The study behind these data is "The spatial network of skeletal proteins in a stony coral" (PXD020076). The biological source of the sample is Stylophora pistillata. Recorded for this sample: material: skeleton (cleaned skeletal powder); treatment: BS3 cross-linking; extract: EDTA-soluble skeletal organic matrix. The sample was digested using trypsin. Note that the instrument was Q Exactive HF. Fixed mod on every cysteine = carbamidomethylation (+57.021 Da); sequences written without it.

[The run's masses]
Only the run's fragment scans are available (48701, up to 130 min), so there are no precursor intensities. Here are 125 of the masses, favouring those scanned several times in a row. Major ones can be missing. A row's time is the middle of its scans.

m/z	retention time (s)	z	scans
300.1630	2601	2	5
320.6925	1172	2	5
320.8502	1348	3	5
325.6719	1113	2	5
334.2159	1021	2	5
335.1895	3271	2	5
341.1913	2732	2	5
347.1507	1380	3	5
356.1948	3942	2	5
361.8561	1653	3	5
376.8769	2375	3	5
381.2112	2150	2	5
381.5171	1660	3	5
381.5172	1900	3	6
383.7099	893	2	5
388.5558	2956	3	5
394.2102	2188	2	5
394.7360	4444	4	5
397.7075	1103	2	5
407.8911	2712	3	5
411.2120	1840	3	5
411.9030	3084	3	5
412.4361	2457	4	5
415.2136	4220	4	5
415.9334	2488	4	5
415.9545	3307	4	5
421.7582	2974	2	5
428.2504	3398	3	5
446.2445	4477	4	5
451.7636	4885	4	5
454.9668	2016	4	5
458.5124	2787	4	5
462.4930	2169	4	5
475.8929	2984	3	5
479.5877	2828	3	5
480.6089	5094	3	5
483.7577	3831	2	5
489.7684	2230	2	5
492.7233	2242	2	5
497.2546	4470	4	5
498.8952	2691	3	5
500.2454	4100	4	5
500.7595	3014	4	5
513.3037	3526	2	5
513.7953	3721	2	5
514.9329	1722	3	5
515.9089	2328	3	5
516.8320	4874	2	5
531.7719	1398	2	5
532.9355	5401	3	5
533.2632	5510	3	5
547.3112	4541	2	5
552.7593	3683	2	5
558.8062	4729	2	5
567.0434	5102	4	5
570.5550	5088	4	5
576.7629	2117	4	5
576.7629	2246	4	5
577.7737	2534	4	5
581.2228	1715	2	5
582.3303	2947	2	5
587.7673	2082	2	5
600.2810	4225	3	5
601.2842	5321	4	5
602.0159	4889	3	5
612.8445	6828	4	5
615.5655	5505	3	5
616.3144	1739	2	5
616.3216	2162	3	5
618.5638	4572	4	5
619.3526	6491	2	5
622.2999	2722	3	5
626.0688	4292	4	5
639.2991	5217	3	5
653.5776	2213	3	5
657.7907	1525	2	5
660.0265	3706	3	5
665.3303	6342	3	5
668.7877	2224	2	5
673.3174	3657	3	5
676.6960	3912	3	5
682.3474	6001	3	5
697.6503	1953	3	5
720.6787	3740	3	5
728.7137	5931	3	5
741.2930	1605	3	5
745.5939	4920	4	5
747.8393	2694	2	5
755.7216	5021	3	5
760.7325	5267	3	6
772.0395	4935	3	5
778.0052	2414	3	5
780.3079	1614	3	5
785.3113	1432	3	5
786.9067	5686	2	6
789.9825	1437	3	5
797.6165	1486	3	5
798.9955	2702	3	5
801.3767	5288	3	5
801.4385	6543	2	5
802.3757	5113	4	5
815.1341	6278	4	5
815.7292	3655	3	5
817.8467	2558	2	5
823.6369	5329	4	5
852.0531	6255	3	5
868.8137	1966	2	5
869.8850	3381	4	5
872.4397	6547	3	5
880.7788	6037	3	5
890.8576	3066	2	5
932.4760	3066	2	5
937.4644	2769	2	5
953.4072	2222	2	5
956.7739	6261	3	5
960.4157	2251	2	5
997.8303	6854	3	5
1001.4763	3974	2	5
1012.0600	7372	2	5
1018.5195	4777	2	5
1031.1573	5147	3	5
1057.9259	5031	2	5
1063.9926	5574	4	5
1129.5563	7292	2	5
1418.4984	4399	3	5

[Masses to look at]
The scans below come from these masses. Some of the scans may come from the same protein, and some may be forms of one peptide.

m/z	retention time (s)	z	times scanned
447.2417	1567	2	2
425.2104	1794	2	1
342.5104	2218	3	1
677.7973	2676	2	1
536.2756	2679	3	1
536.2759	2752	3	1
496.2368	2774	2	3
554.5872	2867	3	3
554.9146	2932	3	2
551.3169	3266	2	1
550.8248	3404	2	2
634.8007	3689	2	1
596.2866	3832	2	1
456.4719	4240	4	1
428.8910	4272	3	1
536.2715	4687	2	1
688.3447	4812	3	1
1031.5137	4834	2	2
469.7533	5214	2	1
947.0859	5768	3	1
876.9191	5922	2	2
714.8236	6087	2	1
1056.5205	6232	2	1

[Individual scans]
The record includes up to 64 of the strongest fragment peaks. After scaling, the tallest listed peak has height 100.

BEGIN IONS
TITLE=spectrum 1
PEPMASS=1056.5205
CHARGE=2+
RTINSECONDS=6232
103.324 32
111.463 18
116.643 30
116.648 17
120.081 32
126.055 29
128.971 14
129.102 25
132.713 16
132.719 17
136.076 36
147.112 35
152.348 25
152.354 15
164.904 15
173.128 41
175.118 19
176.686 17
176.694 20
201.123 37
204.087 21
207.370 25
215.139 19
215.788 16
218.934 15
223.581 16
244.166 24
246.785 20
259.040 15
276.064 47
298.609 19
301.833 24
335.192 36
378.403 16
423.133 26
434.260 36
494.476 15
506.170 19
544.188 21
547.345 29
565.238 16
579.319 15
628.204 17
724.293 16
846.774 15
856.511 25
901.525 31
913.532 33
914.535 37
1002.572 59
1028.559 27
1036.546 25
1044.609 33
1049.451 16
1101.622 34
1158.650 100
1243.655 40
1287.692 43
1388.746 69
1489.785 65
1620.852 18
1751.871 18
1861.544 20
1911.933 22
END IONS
Explained peaks:
y1	147.112
y3	335.192
y4	434.260
y5	547.345
y9	1044.609
y10	1101.622
y11	1158.650
y12	1287.692
y13	1388.746
y14	1489.785
y16	1751.871
y17	1911.933
b2	201.123
b6	724.293
y1-H2O	129.102
a2	173.128
int(CDF)	423.133
F immonium	120.081
Putative peptide: TVCDFTTEGGPWTLLVTSK [0.99]
Protein: Disintegrin and metalloproteinase domain-containing protein 9 (ADAM9, A0A2B4RAW4)

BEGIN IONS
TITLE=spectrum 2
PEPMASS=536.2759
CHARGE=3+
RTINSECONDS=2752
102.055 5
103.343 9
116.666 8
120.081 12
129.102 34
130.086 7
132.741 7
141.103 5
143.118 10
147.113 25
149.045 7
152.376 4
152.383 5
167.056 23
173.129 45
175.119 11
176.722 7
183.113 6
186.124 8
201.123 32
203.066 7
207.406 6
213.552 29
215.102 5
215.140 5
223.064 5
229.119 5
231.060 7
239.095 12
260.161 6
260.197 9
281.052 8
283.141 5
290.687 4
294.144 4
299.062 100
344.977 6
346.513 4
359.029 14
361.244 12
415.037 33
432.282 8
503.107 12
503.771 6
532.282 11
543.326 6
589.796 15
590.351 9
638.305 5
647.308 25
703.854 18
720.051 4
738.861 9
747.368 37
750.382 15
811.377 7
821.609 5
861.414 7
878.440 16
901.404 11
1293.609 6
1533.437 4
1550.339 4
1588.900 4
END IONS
Explained peaks:
y1	147.113
y2	260.197
y3	361.244
y4	432.282
y6	590.351
y7	750.382
y8	878.440
y9 2+	503.771
y10 2+	532.282
y11 2+	589.796
y12	1293.609
y12 2+	647.308
y13 2+	703.854
y14 2+	747.368
b2	201.123
y1-H2O	129.102
y1-NH3	130.086
y8-NH3	861.414
y12-H2O 2+	638.305
y14-NH3 2+	738.861
b2-H2O	183.113
a2	173.129
int(GK)	186.124
int(DN[+0.9840]-CO)	203.066
int(TL)	215.140
int(LD)	229.119
int(DN[+0.9840])	231.060
Putative peptide: ISLDN[+0.9840]GKQCSAATLK [0.99]
Protein: Disintegrin and metalloproteinase domain-containing protein 9 (ADAM9, A0A2B4RAW4)

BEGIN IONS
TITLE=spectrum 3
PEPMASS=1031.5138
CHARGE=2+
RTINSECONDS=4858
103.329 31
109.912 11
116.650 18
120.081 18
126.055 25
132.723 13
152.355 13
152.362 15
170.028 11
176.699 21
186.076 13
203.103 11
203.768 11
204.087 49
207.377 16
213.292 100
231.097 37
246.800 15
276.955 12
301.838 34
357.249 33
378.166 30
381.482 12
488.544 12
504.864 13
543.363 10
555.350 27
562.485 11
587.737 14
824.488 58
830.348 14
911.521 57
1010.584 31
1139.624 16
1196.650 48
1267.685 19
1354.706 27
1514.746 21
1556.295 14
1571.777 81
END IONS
Explained peaks:
y3	357.249
y5	555.350
y8	824.488
y9	911.521
y10	1010.584
y11	1139.624
y12	1196.650
y13	1267.685
y14	1354.706
y15	1514.746
y16	1571.777
b2	231.097
b3	378.166
a2	203.103
F immonium	120.081
Putative peptide: TEFLGCSAGEVSPTAPTPLK [0.99]
Protein: Disintegrin and metalloproteinase domain-containing protein 9 (ADAM9, A0A2B4RAW4)

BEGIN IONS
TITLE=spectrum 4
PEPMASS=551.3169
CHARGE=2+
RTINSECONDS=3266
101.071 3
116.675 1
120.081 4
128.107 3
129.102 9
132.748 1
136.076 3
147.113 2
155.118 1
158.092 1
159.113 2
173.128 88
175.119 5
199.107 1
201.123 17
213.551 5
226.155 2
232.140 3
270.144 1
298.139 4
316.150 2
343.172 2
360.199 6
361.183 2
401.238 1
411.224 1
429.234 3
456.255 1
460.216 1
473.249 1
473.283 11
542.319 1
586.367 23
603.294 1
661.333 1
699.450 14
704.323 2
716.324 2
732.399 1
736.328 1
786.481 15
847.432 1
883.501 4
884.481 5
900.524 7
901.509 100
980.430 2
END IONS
Explained peaks:
y1	175.119
y2	232.140
y3	360.199
y4	473.283
y5	586.367
y6	699.450
y7	786.481
y8	901.509
b2	201.123
b3	316.150
y1-NH3	158.092
y3-NH3	343.172
y4-NH3	456.255
y8-H2O	883.501
y8-NH3	884.481
b3-H2O	298.139
a2	173.128
int(N[+0.9840]SIL)	429.234
Q immonium	101.071
Putative peptide: TVN[+0.9840]SILIQGR [0.99]
Protein: Disintegrin and metalloproteinase domain-containing protein 9 (ADAM9, A0A2B4RAW4)

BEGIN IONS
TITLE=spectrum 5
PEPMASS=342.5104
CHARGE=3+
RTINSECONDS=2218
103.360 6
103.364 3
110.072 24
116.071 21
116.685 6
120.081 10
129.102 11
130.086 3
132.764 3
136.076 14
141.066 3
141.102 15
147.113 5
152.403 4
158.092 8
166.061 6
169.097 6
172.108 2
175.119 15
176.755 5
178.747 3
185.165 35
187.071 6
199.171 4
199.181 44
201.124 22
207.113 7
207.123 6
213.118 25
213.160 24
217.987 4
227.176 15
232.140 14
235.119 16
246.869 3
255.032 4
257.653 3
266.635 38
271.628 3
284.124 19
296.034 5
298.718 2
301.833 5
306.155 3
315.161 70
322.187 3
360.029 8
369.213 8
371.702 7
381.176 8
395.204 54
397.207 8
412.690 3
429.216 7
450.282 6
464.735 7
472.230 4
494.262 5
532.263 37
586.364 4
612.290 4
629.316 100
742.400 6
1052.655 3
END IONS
Explained peaks:
y1	175.119
y2	232.140
y3	395.204
y4	532.263
y4 2+	266.635
y5	629.316
y5 2+	315.161
y6	742.400
y6 2+	371.702
y7 2+	429.216
y8 2+	464.735
b2	169.097
b3	284.124
b4	397.207
b5	494.262
y1-NH3	158.092
y5-NH3	612.290
a2	141.102
a4	369.213
int(AD)	187.071
int(PH-CO)	207.123
int(PH)	235.119
H immonium	110.072
Y immonium	136.076
Putative peptide: PADLPHYGR [0.99]
Protein: Disintegrin and metalloproteinase domain-containing protein 9 (ADAM9, A0A2B4RAW4)

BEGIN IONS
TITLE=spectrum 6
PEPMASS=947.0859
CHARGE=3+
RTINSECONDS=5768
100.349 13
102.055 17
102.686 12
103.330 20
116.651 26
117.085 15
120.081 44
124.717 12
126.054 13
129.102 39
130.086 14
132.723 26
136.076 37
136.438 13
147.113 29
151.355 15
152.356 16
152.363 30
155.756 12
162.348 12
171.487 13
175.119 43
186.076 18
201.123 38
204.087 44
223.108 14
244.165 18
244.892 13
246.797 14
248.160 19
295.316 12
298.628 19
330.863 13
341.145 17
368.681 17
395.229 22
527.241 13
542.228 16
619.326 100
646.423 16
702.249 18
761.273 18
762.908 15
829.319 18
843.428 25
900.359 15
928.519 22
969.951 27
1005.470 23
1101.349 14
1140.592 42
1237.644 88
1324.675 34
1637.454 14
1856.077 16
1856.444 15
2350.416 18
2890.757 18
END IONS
Explained peaks:
y1	147.113
y2	248.160
y3	395.229
y8	928.519
y10	1140.592
y11	1237.644
y11 2+	619.326
y12	1324.675
y18 2+	969.951
y19 2+	1005.470
b7	829.319
b8	900.359
y1-H2O	129.102
y1-NH3	130.086
a2	223.108
int(PNE)	341.145
E immonium	102.055
F immonium	120.081
Y immonium	136.076
Putative peptide: SYGDFCVAPNEGGCSPPDGSYLIFTK at M+1 [0.90]
Protein: Disintegrin and metalloproteinase domain-containing protein 9 (ADAM9, A0A2B4RAW4)

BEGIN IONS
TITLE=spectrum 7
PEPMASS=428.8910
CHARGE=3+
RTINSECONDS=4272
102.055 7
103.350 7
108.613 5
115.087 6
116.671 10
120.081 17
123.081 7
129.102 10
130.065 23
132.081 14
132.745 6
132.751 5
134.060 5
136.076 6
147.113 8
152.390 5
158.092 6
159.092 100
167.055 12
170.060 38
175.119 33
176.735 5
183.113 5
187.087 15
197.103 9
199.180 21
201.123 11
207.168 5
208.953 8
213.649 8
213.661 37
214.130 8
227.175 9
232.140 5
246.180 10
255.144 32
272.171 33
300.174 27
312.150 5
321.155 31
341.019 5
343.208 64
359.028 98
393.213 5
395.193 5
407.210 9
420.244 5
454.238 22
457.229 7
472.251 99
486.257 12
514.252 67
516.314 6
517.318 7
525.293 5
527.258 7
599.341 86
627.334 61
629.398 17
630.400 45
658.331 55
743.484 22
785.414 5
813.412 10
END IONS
Explained peaks:
y1	175.119
y2	272.171
y3	343.208
y4	472.251
y5	658.331
b2	214.130
b4	457.229
b5	514.252
b6	627.334
b7	813.412
b7 2+	407.210
y1-NH3	158.092
y2-NH3	255.144
y4-H2O	454.238
y5-NH3 2+	321.155
b2-NH3	197.103
a5	486.257
a6	599.341
a7	785.414
E immonium	102.055
W immonium	159.092
Putative peptide: GRWGGIWEAPR [0.99]
Protein: Disintegrin and metalloproteinase domain-containing protein 9 (ADAM9, A0A2B4RAW4)

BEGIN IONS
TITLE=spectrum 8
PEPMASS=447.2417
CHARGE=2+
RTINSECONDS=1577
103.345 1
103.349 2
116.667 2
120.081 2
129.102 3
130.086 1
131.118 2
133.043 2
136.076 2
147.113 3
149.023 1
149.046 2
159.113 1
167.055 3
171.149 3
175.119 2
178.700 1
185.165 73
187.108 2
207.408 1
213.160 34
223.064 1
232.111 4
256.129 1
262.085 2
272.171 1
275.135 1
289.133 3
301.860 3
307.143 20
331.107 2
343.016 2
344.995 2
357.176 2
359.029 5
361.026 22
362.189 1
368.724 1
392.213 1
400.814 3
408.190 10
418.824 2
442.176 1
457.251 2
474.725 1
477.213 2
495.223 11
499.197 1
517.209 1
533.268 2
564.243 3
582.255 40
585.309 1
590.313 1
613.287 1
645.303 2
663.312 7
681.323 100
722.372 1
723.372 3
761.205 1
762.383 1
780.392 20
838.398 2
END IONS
Explained peaks:
y1	147.113
y2	307.143
y3	408.190
y4	495.223
y5	582.255
y6	681.323
y7	780.392
b2	213.160
y1-H2O	129.102
y1-NH3	130.086
y2-H2O	289.133
y4-H2O	477.213
y5-H2O	564.243
y6-H2O	663.312
y7-H2O	762.383
a2	185.165
int(VS-CO)	159.113
int(VS)	187.108
int(TC)	262.085
C(cam) immonium	133.043
Putative peptide: IVVSSTCK [0.99]
Protein: Disintegrin and metalloproteinase domain-containing protein 9 (ADAM9, A0A2B4RAW4)

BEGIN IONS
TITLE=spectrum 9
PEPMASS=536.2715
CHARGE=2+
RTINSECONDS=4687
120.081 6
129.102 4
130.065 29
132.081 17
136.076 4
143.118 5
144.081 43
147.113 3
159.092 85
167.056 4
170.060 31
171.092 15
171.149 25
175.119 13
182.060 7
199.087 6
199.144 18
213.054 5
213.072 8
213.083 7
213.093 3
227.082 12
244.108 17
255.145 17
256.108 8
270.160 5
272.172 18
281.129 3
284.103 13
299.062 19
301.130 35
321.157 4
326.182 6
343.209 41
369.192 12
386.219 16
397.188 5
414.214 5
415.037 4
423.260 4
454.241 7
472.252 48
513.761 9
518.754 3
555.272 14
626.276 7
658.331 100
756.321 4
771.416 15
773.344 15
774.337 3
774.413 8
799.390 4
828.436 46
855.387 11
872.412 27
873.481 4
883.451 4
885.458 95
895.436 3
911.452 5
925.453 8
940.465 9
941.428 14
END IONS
Relative to scan 7, the neutral mass is about 213.12 Da lighter. Shared peaks include that scan's y1, y2, y3, y4 and y5. Moved by the same mass: that scan's b4 to 244.108 (b2 here), b5 to 301.130 (b3 here), b6 to 414.214 (b4 here).
Explained peaks:
y1	175.119
y2	272.172
y3	343.209
y4	472.252
y5	658.331
y6	771.416
y7	828.436
y8	885.458
b2	244.108
b3	301.130
b4	414.214
y2-NH3	255.145
y3-NH3	326.182
y4-H2O	454.241
y5-NH3 2+	321.157
a4	386.219
W immonium	159.092
Putative peptide: WGGIWEAPR [0.99]
Protein: Disintegrin and metalloproteinase domain-containing protein 9 (ADAM9, A0A2B4RAW4)

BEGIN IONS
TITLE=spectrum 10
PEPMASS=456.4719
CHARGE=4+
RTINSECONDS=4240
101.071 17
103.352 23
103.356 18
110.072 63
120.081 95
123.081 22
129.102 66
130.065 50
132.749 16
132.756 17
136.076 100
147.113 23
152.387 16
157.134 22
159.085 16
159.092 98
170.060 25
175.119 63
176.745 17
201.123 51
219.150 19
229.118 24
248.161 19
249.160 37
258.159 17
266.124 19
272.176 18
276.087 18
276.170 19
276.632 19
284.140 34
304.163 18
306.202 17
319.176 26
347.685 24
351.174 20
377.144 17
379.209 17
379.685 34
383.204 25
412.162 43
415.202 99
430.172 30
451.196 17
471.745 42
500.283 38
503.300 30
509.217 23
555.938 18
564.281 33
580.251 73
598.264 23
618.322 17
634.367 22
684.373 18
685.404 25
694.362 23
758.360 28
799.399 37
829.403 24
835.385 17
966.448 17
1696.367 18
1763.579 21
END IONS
Explained peaks:
y1	175.119
y2	304.163
y3	451.196
y4	564.281
y5 2+	351.174
y6	758.360
y6 2+	379.685
y7	829.403
y7 2+	415.202
y8 2+	471.745
b3	430.172
b5	598.264
y4-CH4SO	500.283
y5-CH4SO 2+	319.176
y6-CH4SO	694.362
y6-CH4SO 2+	347.685
y7-CH4SO 2+	383.204
b3-H2O	412.162
b4-H2O	509.217
b5-H2O	580.251
int(AGH)	266.124
int(PW)	284.140
int(IAGH)	379.209
H immonium	110.072
Y immonium	136.076
W immonium	159.092
Putative peptide: EYHPAPWIAGHLM[+15.9949]ER [0.99]
Protein: Disintegrin and metalloproteinase domain-containing protein 9 (ADAM9, A0A2B4RAW4)

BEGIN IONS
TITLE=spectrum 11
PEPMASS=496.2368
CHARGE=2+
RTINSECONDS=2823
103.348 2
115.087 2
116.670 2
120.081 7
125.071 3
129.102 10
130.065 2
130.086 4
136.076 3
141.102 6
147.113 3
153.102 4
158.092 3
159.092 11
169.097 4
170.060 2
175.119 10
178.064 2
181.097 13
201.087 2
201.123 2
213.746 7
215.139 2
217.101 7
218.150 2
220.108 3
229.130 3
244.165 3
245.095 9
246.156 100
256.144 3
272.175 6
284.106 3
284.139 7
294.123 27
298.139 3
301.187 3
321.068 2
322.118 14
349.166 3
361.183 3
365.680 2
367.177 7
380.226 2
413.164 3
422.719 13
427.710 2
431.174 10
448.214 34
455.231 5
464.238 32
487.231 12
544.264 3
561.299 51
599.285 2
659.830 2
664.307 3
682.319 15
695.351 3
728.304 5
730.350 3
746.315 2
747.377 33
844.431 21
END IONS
Explained peaks:
y1	175.119
y2	246.156
y3	361.183
y4	448.214
y5	561.299
y6	747.377
y7	844.431
y7 2+	422.719
b2	245.095
b3	431.174
b4	544.264
b6	746.315
y1-NH3	158.092
y2-NH3	229.130
y6-NH3	730.350
y6-NH3 2+	365.680
b2-CH4SO	181.097
b3-CH4SO	367.177
b3-H2O	413.164
b6-CH4SO	682.319
b6-H2O	728.304
a2	217.101
parent-CH4SO 2+	464.238
parent-H2O 2+	487.231
int(IS)	201.123
int(PW-CO)	256.144
int(PW)	284.139
int(PWISD)	599.285
W immonium	159.092
Putative peptide: M[+15.9949]PWISDAR [0.99]
Protein: Disintegrin and metalloproteinase domain-containing protein 9 (ADAM9, A0A2B4RAW4)

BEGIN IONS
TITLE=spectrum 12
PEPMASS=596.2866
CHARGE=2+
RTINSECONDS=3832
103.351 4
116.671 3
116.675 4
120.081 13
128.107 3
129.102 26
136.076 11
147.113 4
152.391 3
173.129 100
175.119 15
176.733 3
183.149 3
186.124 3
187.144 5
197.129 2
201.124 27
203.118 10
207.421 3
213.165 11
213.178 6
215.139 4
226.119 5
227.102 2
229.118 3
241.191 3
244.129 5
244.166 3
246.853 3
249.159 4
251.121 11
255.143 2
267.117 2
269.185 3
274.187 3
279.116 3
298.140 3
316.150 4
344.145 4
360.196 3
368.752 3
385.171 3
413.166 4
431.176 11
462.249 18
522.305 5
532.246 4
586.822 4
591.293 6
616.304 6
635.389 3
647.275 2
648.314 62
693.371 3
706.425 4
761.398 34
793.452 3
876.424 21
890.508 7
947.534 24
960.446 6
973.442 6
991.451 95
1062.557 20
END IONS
Explained peaks:
y1	175.119
y2	274.187
y4	462.249
y5	591.293
y6	648.314
y7	761.398
y8	876.424
y9	991.451
b2	201.124
b3	316.150
b4	431.176
y9-H2O	973.442
b3-H2O	298.140
b4-H2O	413.166
a2	173.129
int(ID)	229.118
int(IDD)	344.145
Putative peptide: SIDDLGEGMVR [0.99]
Protein: Disintegrin and metalloproteinase domain-containing protein 9 (ADAM9, A0A2B4RAW4)

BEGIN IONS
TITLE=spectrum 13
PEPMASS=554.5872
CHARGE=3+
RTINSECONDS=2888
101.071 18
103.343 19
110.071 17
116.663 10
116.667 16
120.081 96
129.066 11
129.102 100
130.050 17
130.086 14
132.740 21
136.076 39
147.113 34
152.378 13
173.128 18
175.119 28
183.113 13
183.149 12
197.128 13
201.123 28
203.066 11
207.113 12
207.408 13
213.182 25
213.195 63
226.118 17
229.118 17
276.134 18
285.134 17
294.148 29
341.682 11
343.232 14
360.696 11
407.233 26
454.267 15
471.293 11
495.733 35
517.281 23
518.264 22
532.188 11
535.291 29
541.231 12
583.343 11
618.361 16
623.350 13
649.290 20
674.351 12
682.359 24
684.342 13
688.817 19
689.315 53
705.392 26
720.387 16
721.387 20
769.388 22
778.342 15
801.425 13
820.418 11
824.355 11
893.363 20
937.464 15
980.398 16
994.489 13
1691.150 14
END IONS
Explained peaks:
y1	147.113
y2	294.148
y3	407.233
y4	535.291
y5	682.359
y5 2+	341.682
y6	769.388
b2	129.066
b6	649.290
b7	778.342
b8	893.363
b9	980.398
y1-H2O	129.102
y1-NH3	130.086
y3-CH4SO	343.232
y4-CH4SO	471.293
y4-H2O	517.281
y4-NH3	518.264
y5-CH4SO	618.361
y6-CH4SO	705.392
y7-CH4SO	820.418
a2	101.071
F immonium	120.081
Y immonium	136.076
Putative peptide: AGNKYDEDSFQLM[+15.9949]K [0.99]
Protein: Disintegrin and metalloproteinase domain-containing protein 9 (ADAM9, A0A2B4RAW4)

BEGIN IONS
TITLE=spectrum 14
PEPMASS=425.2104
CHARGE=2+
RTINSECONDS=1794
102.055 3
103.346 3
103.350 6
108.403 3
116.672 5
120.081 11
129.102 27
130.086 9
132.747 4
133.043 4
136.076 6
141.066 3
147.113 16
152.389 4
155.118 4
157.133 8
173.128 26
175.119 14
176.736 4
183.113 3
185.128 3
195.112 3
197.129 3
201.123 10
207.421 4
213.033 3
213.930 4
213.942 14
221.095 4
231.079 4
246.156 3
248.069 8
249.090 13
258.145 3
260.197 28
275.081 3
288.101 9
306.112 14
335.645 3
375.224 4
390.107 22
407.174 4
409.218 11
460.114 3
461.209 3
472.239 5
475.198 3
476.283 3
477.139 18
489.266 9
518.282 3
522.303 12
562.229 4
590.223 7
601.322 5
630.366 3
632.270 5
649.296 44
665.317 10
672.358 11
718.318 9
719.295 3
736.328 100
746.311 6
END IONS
Explained peaks:
y1	147.113
y2	260.197
y3	375.224
y4	489.266
y5	649.296
y6	736.328
b2	201.123
b4	475.198
b5	590.223
y1-H2O	129.102
y1-NH3	130.086
y4-NH3	472.239
y5-NH3	632.270
y6-H2O	718.318
y6-NH3	719.295
b2-H2O	183.113
a2	173.128
a5	562.229
int(SC)	248.069
int(CN)	275.081
int(CND)	390.107
int(SCND)	477.139
C(cam) immonium	133.043
Putative peptide: LSCNDLK [0.99]
Protein: Disintegrin and metalloproteinase domain-containing protein 9 (ADAM9, A0A2B4RAW4)

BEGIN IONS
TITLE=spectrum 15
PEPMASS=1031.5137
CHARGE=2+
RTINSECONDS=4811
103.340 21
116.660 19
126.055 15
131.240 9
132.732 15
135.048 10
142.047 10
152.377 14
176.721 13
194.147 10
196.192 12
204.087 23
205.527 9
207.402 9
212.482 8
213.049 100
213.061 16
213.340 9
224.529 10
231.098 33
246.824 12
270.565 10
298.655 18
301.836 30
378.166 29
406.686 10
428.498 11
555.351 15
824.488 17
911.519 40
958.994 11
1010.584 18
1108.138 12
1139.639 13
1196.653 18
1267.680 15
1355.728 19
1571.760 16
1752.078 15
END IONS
The same precursor as scan 3. The peaks in common include scan 3's b3, y5, y8, y9, y10, y11, y12 and y13.
Explained peaks:
y5	555.351
y8	824.488
y9	911.519
y10	1010.584
y11	1139.639
y12	1196.653
y13	1267.680
b2	231.098
b3	378.166
Putative peptide: TEFLGCSAGEVSPTAPTPLK [0.99]
Protein: Disintegrin and metalloproteinase domain-containing protein 9 (ADAM9, A0A2B4RAW4)

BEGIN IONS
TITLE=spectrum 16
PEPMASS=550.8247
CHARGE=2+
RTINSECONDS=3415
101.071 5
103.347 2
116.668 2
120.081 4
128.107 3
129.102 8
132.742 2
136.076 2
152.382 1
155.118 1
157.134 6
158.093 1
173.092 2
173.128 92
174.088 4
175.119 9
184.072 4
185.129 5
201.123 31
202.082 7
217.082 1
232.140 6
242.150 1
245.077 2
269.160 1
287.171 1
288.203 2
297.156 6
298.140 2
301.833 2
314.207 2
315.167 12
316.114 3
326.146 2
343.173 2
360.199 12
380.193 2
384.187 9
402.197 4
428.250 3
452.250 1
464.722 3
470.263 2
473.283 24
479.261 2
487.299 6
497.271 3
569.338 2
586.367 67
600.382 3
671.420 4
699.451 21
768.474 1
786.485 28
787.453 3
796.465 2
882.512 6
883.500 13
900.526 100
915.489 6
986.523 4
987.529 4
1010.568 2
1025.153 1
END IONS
Compared with scan 4, this peptide measures about 0.98 Da lighter. Recurring here: scan 4's b2, y1, y2, y3, y4, y5, y6 and y7. Moved by the same mass: scan 4's b3 to 315.167, y8 to 900.526.
Explained peaks:
y1	175.119
y2	232.140
y3	360.199
y4	473.283
y5	586.367
y6	699.451
y7	786.485
y8	900.526
b2	201.123
b3	315.167
b4	402.197
y1-NH3	158.093
y3-NH3	343.173
y5-NH3	569.338
y7-H2O	768.474
y8-H2O	882.512
y8-NH3	883.500
b3-H2O	297.156
b3-NH3	298.140
b4-H2O	384.187
b5-H2O	497.271
a2	173.128
a3	287.171
int(NS-CO)	174.088
int(NS-H2O)	184.072
int(NS)	202.082
int(IQ)	242.150
int(SIL)	314.207
int(NSIL)	428.250
Q immonium	101.071
Putative peptide: TVNSILIQGR [0.99]
Protein: Disintegrin and metalloproteinase domain-containing protein 9 (ADAM9, A0A2B4RAW4)

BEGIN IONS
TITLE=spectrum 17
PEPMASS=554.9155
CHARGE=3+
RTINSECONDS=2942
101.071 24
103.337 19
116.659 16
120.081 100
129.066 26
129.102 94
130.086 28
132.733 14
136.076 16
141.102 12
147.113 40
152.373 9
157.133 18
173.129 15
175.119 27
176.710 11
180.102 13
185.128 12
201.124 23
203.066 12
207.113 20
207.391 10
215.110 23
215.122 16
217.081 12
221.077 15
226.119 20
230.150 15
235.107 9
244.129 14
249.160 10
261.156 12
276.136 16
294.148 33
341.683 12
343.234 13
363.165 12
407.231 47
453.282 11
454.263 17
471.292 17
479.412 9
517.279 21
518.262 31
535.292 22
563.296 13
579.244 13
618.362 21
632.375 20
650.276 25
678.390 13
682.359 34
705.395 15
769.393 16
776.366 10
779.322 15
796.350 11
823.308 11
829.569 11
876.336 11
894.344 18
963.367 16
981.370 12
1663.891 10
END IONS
Against scan 13, the neutral mass is about 0.98 Da heavier. Recurring here: scan 13's b2, y1, y2, y3, y4, y5, y5 2+ and y6. Shifted by that mass: that scan's b6 to 650.276, b7 to 779.322, b8 to 894.344, b9 to 981.370.
Explained peaks:
y1	147.113
y2	294.148
y3	407.231
y4	535.292
y5	682.359
y5 2+	341.683
y6	769.393
y13 2+	796.350
b2	129.066
b6	650.276
b7	779.322
b8	894.344
b9	981.370
y1-H2O	129.102
y1-NH3	130.086
y2-CH4SO	230.150
y2-H2O	276.136
y3-CH4SO	343.234
y4-CH4SO	471.292
y4-H2O	517.279
y4-NH3	518.262
y5-CH4SO	618.362
y6-CH4SO	705.395
b8-H2O	876.336
b9-H2O	963.367
a2	101.071
int(DS)	203.066
int(SF-CO)	207.113
int(SF)	235.107
int(N[+0.9840]K)	244.129
int(SFQ)	363.165
F immonium	120.081
Y immonium	136.076
Putative peptide: AGN[+0.9840]KYDEDSFQLM[+15.9949]K [0.95]
Protein: Disintegrin and metalloproteinase domain-containing protein 9 (ADAM9, A0A2B4RAW4)

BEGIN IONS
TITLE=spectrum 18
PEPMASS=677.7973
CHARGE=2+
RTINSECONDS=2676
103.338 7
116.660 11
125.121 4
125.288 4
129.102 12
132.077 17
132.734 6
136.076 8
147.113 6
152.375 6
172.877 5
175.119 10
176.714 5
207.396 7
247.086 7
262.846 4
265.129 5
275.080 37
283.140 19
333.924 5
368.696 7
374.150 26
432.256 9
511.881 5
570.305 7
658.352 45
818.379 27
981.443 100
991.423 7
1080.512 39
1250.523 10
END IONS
Explained peaks:
y1	175.119
y4	432.256
y6	658.352
y7	818.379
y8	981.443
y9	1080.512
b2	275.080
b3	374.150
a2	247.086
Y immonium	136.076
Putative peptide: NCVYCPESGIR [0.99]
Protein: Disintegrin and metalloproteinase domain-containing protein 9 (ADAM9, A0A2B4RAW4)

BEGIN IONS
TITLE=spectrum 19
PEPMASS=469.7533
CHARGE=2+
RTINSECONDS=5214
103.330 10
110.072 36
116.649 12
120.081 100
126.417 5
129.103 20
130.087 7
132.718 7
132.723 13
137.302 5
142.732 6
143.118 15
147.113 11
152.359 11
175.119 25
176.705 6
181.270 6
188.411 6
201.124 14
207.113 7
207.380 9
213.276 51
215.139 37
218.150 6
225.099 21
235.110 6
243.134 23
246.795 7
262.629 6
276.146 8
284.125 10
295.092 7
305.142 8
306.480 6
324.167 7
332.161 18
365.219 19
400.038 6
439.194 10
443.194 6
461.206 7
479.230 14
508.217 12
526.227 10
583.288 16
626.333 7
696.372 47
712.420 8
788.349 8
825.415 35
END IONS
Explained peaks:
y1	147.113
y2	218.150
y3	365.219
y4	583.288
y5	696.372
y6	825.415
b2	243.134
y1-H2O	129.103
y1-NH3	130.087
y2-NH3	201.124
a2	215.139
int(LW[+31.9898])	332.161
int(ELW[+31.9898]-H2O)	443.194
int(ELW[+31.9898])	461.206
int(LW[+31.9898]F)	479.230
F immonium	120.081
Putative peptide: LELW[+31.9898]FAK [0.90]
Protein: Disintegrin and metalloproteinase domain-containing protein 9 (ADAM9, A0A2B4RAW4)

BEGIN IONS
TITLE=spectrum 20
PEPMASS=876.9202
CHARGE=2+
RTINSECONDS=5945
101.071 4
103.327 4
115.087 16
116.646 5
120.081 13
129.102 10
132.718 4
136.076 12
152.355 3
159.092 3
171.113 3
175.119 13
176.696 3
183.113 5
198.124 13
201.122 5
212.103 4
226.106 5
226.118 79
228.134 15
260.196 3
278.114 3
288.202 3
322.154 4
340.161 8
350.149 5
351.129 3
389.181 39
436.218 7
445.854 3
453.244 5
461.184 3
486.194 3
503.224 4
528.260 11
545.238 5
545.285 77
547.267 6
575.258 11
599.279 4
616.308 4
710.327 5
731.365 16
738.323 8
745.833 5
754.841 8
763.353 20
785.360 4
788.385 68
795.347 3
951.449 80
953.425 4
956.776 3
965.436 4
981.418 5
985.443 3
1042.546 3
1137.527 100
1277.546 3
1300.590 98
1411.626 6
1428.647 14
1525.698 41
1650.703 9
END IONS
Explained peaks:
y1	175.119
y2	288.202
y4	545.285
y5	731.365
y6	788.385
y7	951.449
y8	1137.527
y9	1300.590
y10	1428.647
y11	1525.698
y11 2+	763.353
b2	228.134
b4	453.244
b5	616.308
y4-NH3	528.260
y10-NH3	1411.626
y11-NH3 2+	754.841
b4-NH3	436.218
b5-NH3	599.279
b6-NH3	785.360
int(PQ-CO)	198.124
int(NP)	212.103
int(PQ)	226.118
int(YW-CO)	322.154
int(NPQ)	340.161
int(YW)	350.149
int(PQY)	389.181
int(NPQY)	503.224
int(PQYW)	575.258
int(PQYWY)	738.323
int(PQYWYG)	795.347
Q immonium	101.071
Y immonium	136.076
W immonium	159.092
Putative peptide: INPQYWYGWPCLR [0.99]
Protein: Disintegrin and metalloproteinase domain-containing protein 9 (ADAM9, A0A2B4RAW4)

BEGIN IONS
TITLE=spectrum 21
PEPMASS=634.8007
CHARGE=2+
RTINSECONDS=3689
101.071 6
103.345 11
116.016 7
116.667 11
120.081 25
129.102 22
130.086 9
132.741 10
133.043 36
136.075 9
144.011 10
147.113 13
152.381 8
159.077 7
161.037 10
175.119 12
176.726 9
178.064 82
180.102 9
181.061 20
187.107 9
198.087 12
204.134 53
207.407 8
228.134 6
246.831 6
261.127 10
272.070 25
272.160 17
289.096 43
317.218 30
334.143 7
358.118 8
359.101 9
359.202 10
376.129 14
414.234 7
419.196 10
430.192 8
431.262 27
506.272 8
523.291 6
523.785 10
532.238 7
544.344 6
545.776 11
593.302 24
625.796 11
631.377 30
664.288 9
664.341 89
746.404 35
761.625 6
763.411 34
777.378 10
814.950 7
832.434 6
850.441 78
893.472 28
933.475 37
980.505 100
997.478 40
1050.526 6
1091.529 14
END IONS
Explained peaks:
y1	147.113
y2	204.134
y3	317.218
y4	431.262
y5	544.344
y6	631.377
y7	746.404
y8	893.472
y9	980.505
b2	289.096
b3	376.129
y1-H2O	129.102
y1-NH3	130.086
y2-NH3	187.107
y4-NH3	414.234
y10-NH3	1091.529
y10-H2O 2+	545.776
b2-NH3	272.070
b3-H2O	358.118
b3-NH3	359.101
a1	133.043
parent-H2O 2+	625.796
int(LN)	228.134
int(DSLN)	430.192
Q immonium	101.071
F immonium	120.081
Putative peptide: CQSFDSLNIGK [0.99]
Protein: Disintegrin and metalloproteinase domain-containing protein 9 (ADAM9, A0A2B4RAW4)
Further peaks fit a co-eluting peptide: SAIM[+15.9949]SVASFSPR (2+), giving b2 159.077, y1 175.119, b3 272.160, y3 359.202, b4 419.196, y4 506.272, y5 593.302, y6 664.341, y7 763.411, y8 850.441, y9 997.478

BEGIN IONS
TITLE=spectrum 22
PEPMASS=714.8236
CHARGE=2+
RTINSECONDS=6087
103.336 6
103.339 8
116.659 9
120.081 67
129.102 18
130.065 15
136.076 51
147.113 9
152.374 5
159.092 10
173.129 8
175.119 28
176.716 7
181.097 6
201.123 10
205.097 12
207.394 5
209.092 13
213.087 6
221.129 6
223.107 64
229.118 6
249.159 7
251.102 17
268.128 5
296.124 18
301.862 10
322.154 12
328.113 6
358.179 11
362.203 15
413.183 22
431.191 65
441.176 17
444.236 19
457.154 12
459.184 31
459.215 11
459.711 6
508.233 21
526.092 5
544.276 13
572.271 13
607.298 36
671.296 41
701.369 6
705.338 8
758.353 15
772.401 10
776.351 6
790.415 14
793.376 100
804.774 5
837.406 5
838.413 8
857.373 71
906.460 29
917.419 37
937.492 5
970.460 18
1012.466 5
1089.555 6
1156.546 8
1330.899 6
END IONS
Explained peaks:
y1	175.119
y2	322.154
y3	508.233
y4	671.296
y5	857.373
y6	970.460
b2	209.092
b3	296.124
b4	459.184
b5	572.271
b6	758.353
y3-CH4SO	444.236
y4-CH4SO	607.298
y5-CH4SO	793.376
y6-CH4SO	906.460
b4-H2O	441.176
a2	181.097
a3	268.128
a4	431.191
a5	544.276
Y immonium	136.076
W immonium	159.092
Putative peptide: [-17.0265]-QPSYIWYWM[+15.9949]R [0.99]
Protein: Disintegrin and metalloproteinase domain-containing protein 9 (ADAM9, A0A2B4RAW4)

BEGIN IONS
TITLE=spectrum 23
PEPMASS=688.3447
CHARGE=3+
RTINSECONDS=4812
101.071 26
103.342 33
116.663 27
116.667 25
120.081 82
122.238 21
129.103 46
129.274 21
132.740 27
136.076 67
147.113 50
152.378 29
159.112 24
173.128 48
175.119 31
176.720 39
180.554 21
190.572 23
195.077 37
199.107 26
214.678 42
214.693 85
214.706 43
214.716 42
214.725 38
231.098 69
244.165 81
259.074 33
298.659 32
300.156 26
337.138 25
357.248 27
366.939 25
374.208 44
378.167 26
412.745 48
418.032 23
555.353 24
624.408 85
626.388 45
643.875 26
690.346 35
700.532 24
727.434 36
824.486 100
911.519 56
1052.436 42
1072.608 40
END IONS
Explained peaks:
y1	147.113
y3	357.248
y5	555.353
y6	626.388
y7	727.434
y8	824.486
y8 2+	412.745
y9	911.519
b2	231.098
b3	378.167
b10	1052.436
y1-H2O	129.103
F immonium	120.081
Putative peptide: TEFLGCSAGEVSPTAPTPLK at M+1 [0.99]
Protein: Disintegrin and metalloproteinase domain-containing protein 9 (ADAM9, A0A2B4RAW4)

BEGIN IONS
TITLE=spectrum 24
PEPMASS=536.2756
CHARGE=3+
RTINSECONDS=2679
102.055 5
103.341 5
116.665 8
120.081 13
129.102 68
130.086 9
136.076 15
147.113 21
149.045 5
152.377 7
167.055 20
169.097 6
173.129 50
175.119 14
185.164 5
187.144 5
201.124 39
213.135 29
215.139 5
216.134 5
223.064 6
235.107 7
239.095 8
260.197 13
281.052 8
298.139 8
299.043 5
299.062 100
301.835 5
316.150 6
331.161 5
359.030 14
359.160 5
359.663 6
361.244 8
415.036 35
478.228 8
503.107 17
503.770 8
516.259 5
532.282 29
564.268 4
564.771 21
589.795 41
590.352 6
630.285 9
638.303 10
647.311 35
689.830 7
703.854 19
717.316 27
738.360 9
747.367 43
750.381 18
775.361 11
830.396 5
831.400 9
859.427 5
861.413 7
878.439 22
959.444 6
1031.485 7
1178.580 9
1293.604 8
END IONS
The same precursor as scan 2. Shared peaks include that scan's y8, y9 2+, y10 2+, y11 2+, y12, y12 2+, y13 2+ and y14 2+.
Explained peaks:
y1	147.113
y2	260.197
y3	361.244
y6	590.352
y7	750.381
y8	878.439
y9 2+	503.770
y10 2+	532.282
y11	1178.580
y11 2+	589.795
y12	1293.604
y12 2+	647.311
y13 2+	703.854
y14 2+	747.367
b2	201.124
y1-H2O	129.102
y1-NH3	130.086
y8-NH3	861.413
y12-H2O 2+	638.303
y14-H2O 2+	738.360
a2	173.129
int(TL-CO)	187.144
int(TL)	215.139
int(SLD-H2O)	298.139
int(SLD)	316.150
int(SAAT)	331.161
Putative peptide: ISLDN[+0.9840]GKQCSAATLK [0.99]
Protein: Disintegrin and metalloproteinase domain-containing protein 9 (ADAM9, A0A2B4RAW4)

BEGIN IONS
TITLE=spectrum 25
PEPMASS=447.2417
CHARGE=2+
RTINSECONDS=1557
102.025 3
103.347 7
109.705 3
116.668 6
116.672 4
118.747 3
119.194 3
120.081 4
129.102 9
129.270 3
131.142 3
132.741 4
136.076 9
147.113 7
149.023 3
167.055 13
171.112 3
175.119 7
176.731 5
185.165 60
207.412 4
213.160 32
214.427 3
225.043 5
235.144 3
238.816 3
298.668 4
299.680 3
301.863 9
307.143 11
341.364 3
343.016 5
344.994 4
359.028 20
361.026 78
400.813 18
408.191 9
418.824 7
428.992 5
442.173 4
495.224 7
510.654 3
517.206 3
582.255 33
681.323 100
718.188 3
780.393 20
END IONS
Same precursor as scan 8 and at about the same time. Recurring here: that scan's b2, y1, y2, y3, y4, y5, y6 and y7.
Explained peaks:
y1	147.113
y2	307.143
y3	408.191
y4	495.224
y5	582.255
y6	681.323
y7	780.393
b2	213.160
y1-H2O	129.102
a2	185.165
Putative peptide: IVVSSTCK [0.99]
Protein: Disintegrin and metalloproteinase domain-containing protein 9 (ADAM9, A0A2B4RAW4)

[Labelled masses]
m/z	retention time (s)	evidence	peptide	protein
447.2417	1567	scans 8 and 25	IVVSSTCK	ADAM9
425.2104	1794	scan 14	LSCNDLK	ADAM9
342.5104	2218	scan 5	PADLPHYGR	ADAM9
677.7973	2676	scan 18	NCVYCPESGIR	ADAM9
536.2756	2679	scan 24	ISLDN[+0.9840]GKQCSAATLK	ADAM9
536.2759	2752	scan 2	ISLDN[+0.9840]GKQCSAATLK	ADAM9
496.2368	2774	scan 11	M[+15.9949]PWISDAR	ADAM9
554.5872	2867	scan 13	AGNKYDEDSFQLM[+15.9949]K	ADAM9
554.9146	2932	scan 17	AGN[+0.9840]KYDEDSFQLM[+15.9949]K	ADAM9
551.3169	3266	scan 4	TVN[+0.9840]SILIQGR	ADAM9
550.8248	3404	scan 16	TVNSILIQGR	ADAM9
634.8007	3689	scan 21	CQSFDSLNIGK	ADAM9
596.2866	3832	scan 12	SIDDLGEGMVR	ADAM9
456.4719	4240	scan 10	EYHPAPWIAGHLM[+15.9949]ER	ADAM9
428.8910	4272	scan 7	GRWGGIWEAPR	ADAM9
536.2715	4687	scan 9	WGGIWEAPR	ADAM9
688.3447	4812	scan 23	TEFLGCSAGEVSPTAPTPLK at M+1	ADAM9
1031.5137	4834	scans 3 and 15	TEFLGCSAGEVSPTAPTPLK	ADAM9
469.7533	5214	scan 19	LELW[+31.9898]FAK	ADAM9
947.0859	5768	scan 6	SYGDFCVAPNEGGCSPPDGSYLIFTK at M+1	ADAM9
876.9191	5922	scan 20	INPQYWYGWPCLR	ADAM9
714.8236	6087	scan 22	[-17.0265]-QPSYIWYWM[+15.9949]R	ADAM9
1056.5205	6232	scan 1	TVCDFTTEGGPWTLLVTSK	ADAM9

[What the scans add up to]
- Scans 1, 2, 3, 4, 5, 6, 7, 8, 9, 10, 11, 12, 13, 14, 15, 16, 17, 18, 19, 20, 21, 22, 23, 24 and 25: 19 peptides of Disintegrin and metalloproteinase domain-containing protein 9 (ADAM9, A0A2B4RAW4). These scans cover residues 473-505, 572-579, 626-632, 658-666, 693-702, 823-848, 864-874, 1077-1087, 1121-1128, 1149-1173, 1213-1231, 1383-1389, 1395-1408 and 1650-1686 of its 1796 residues.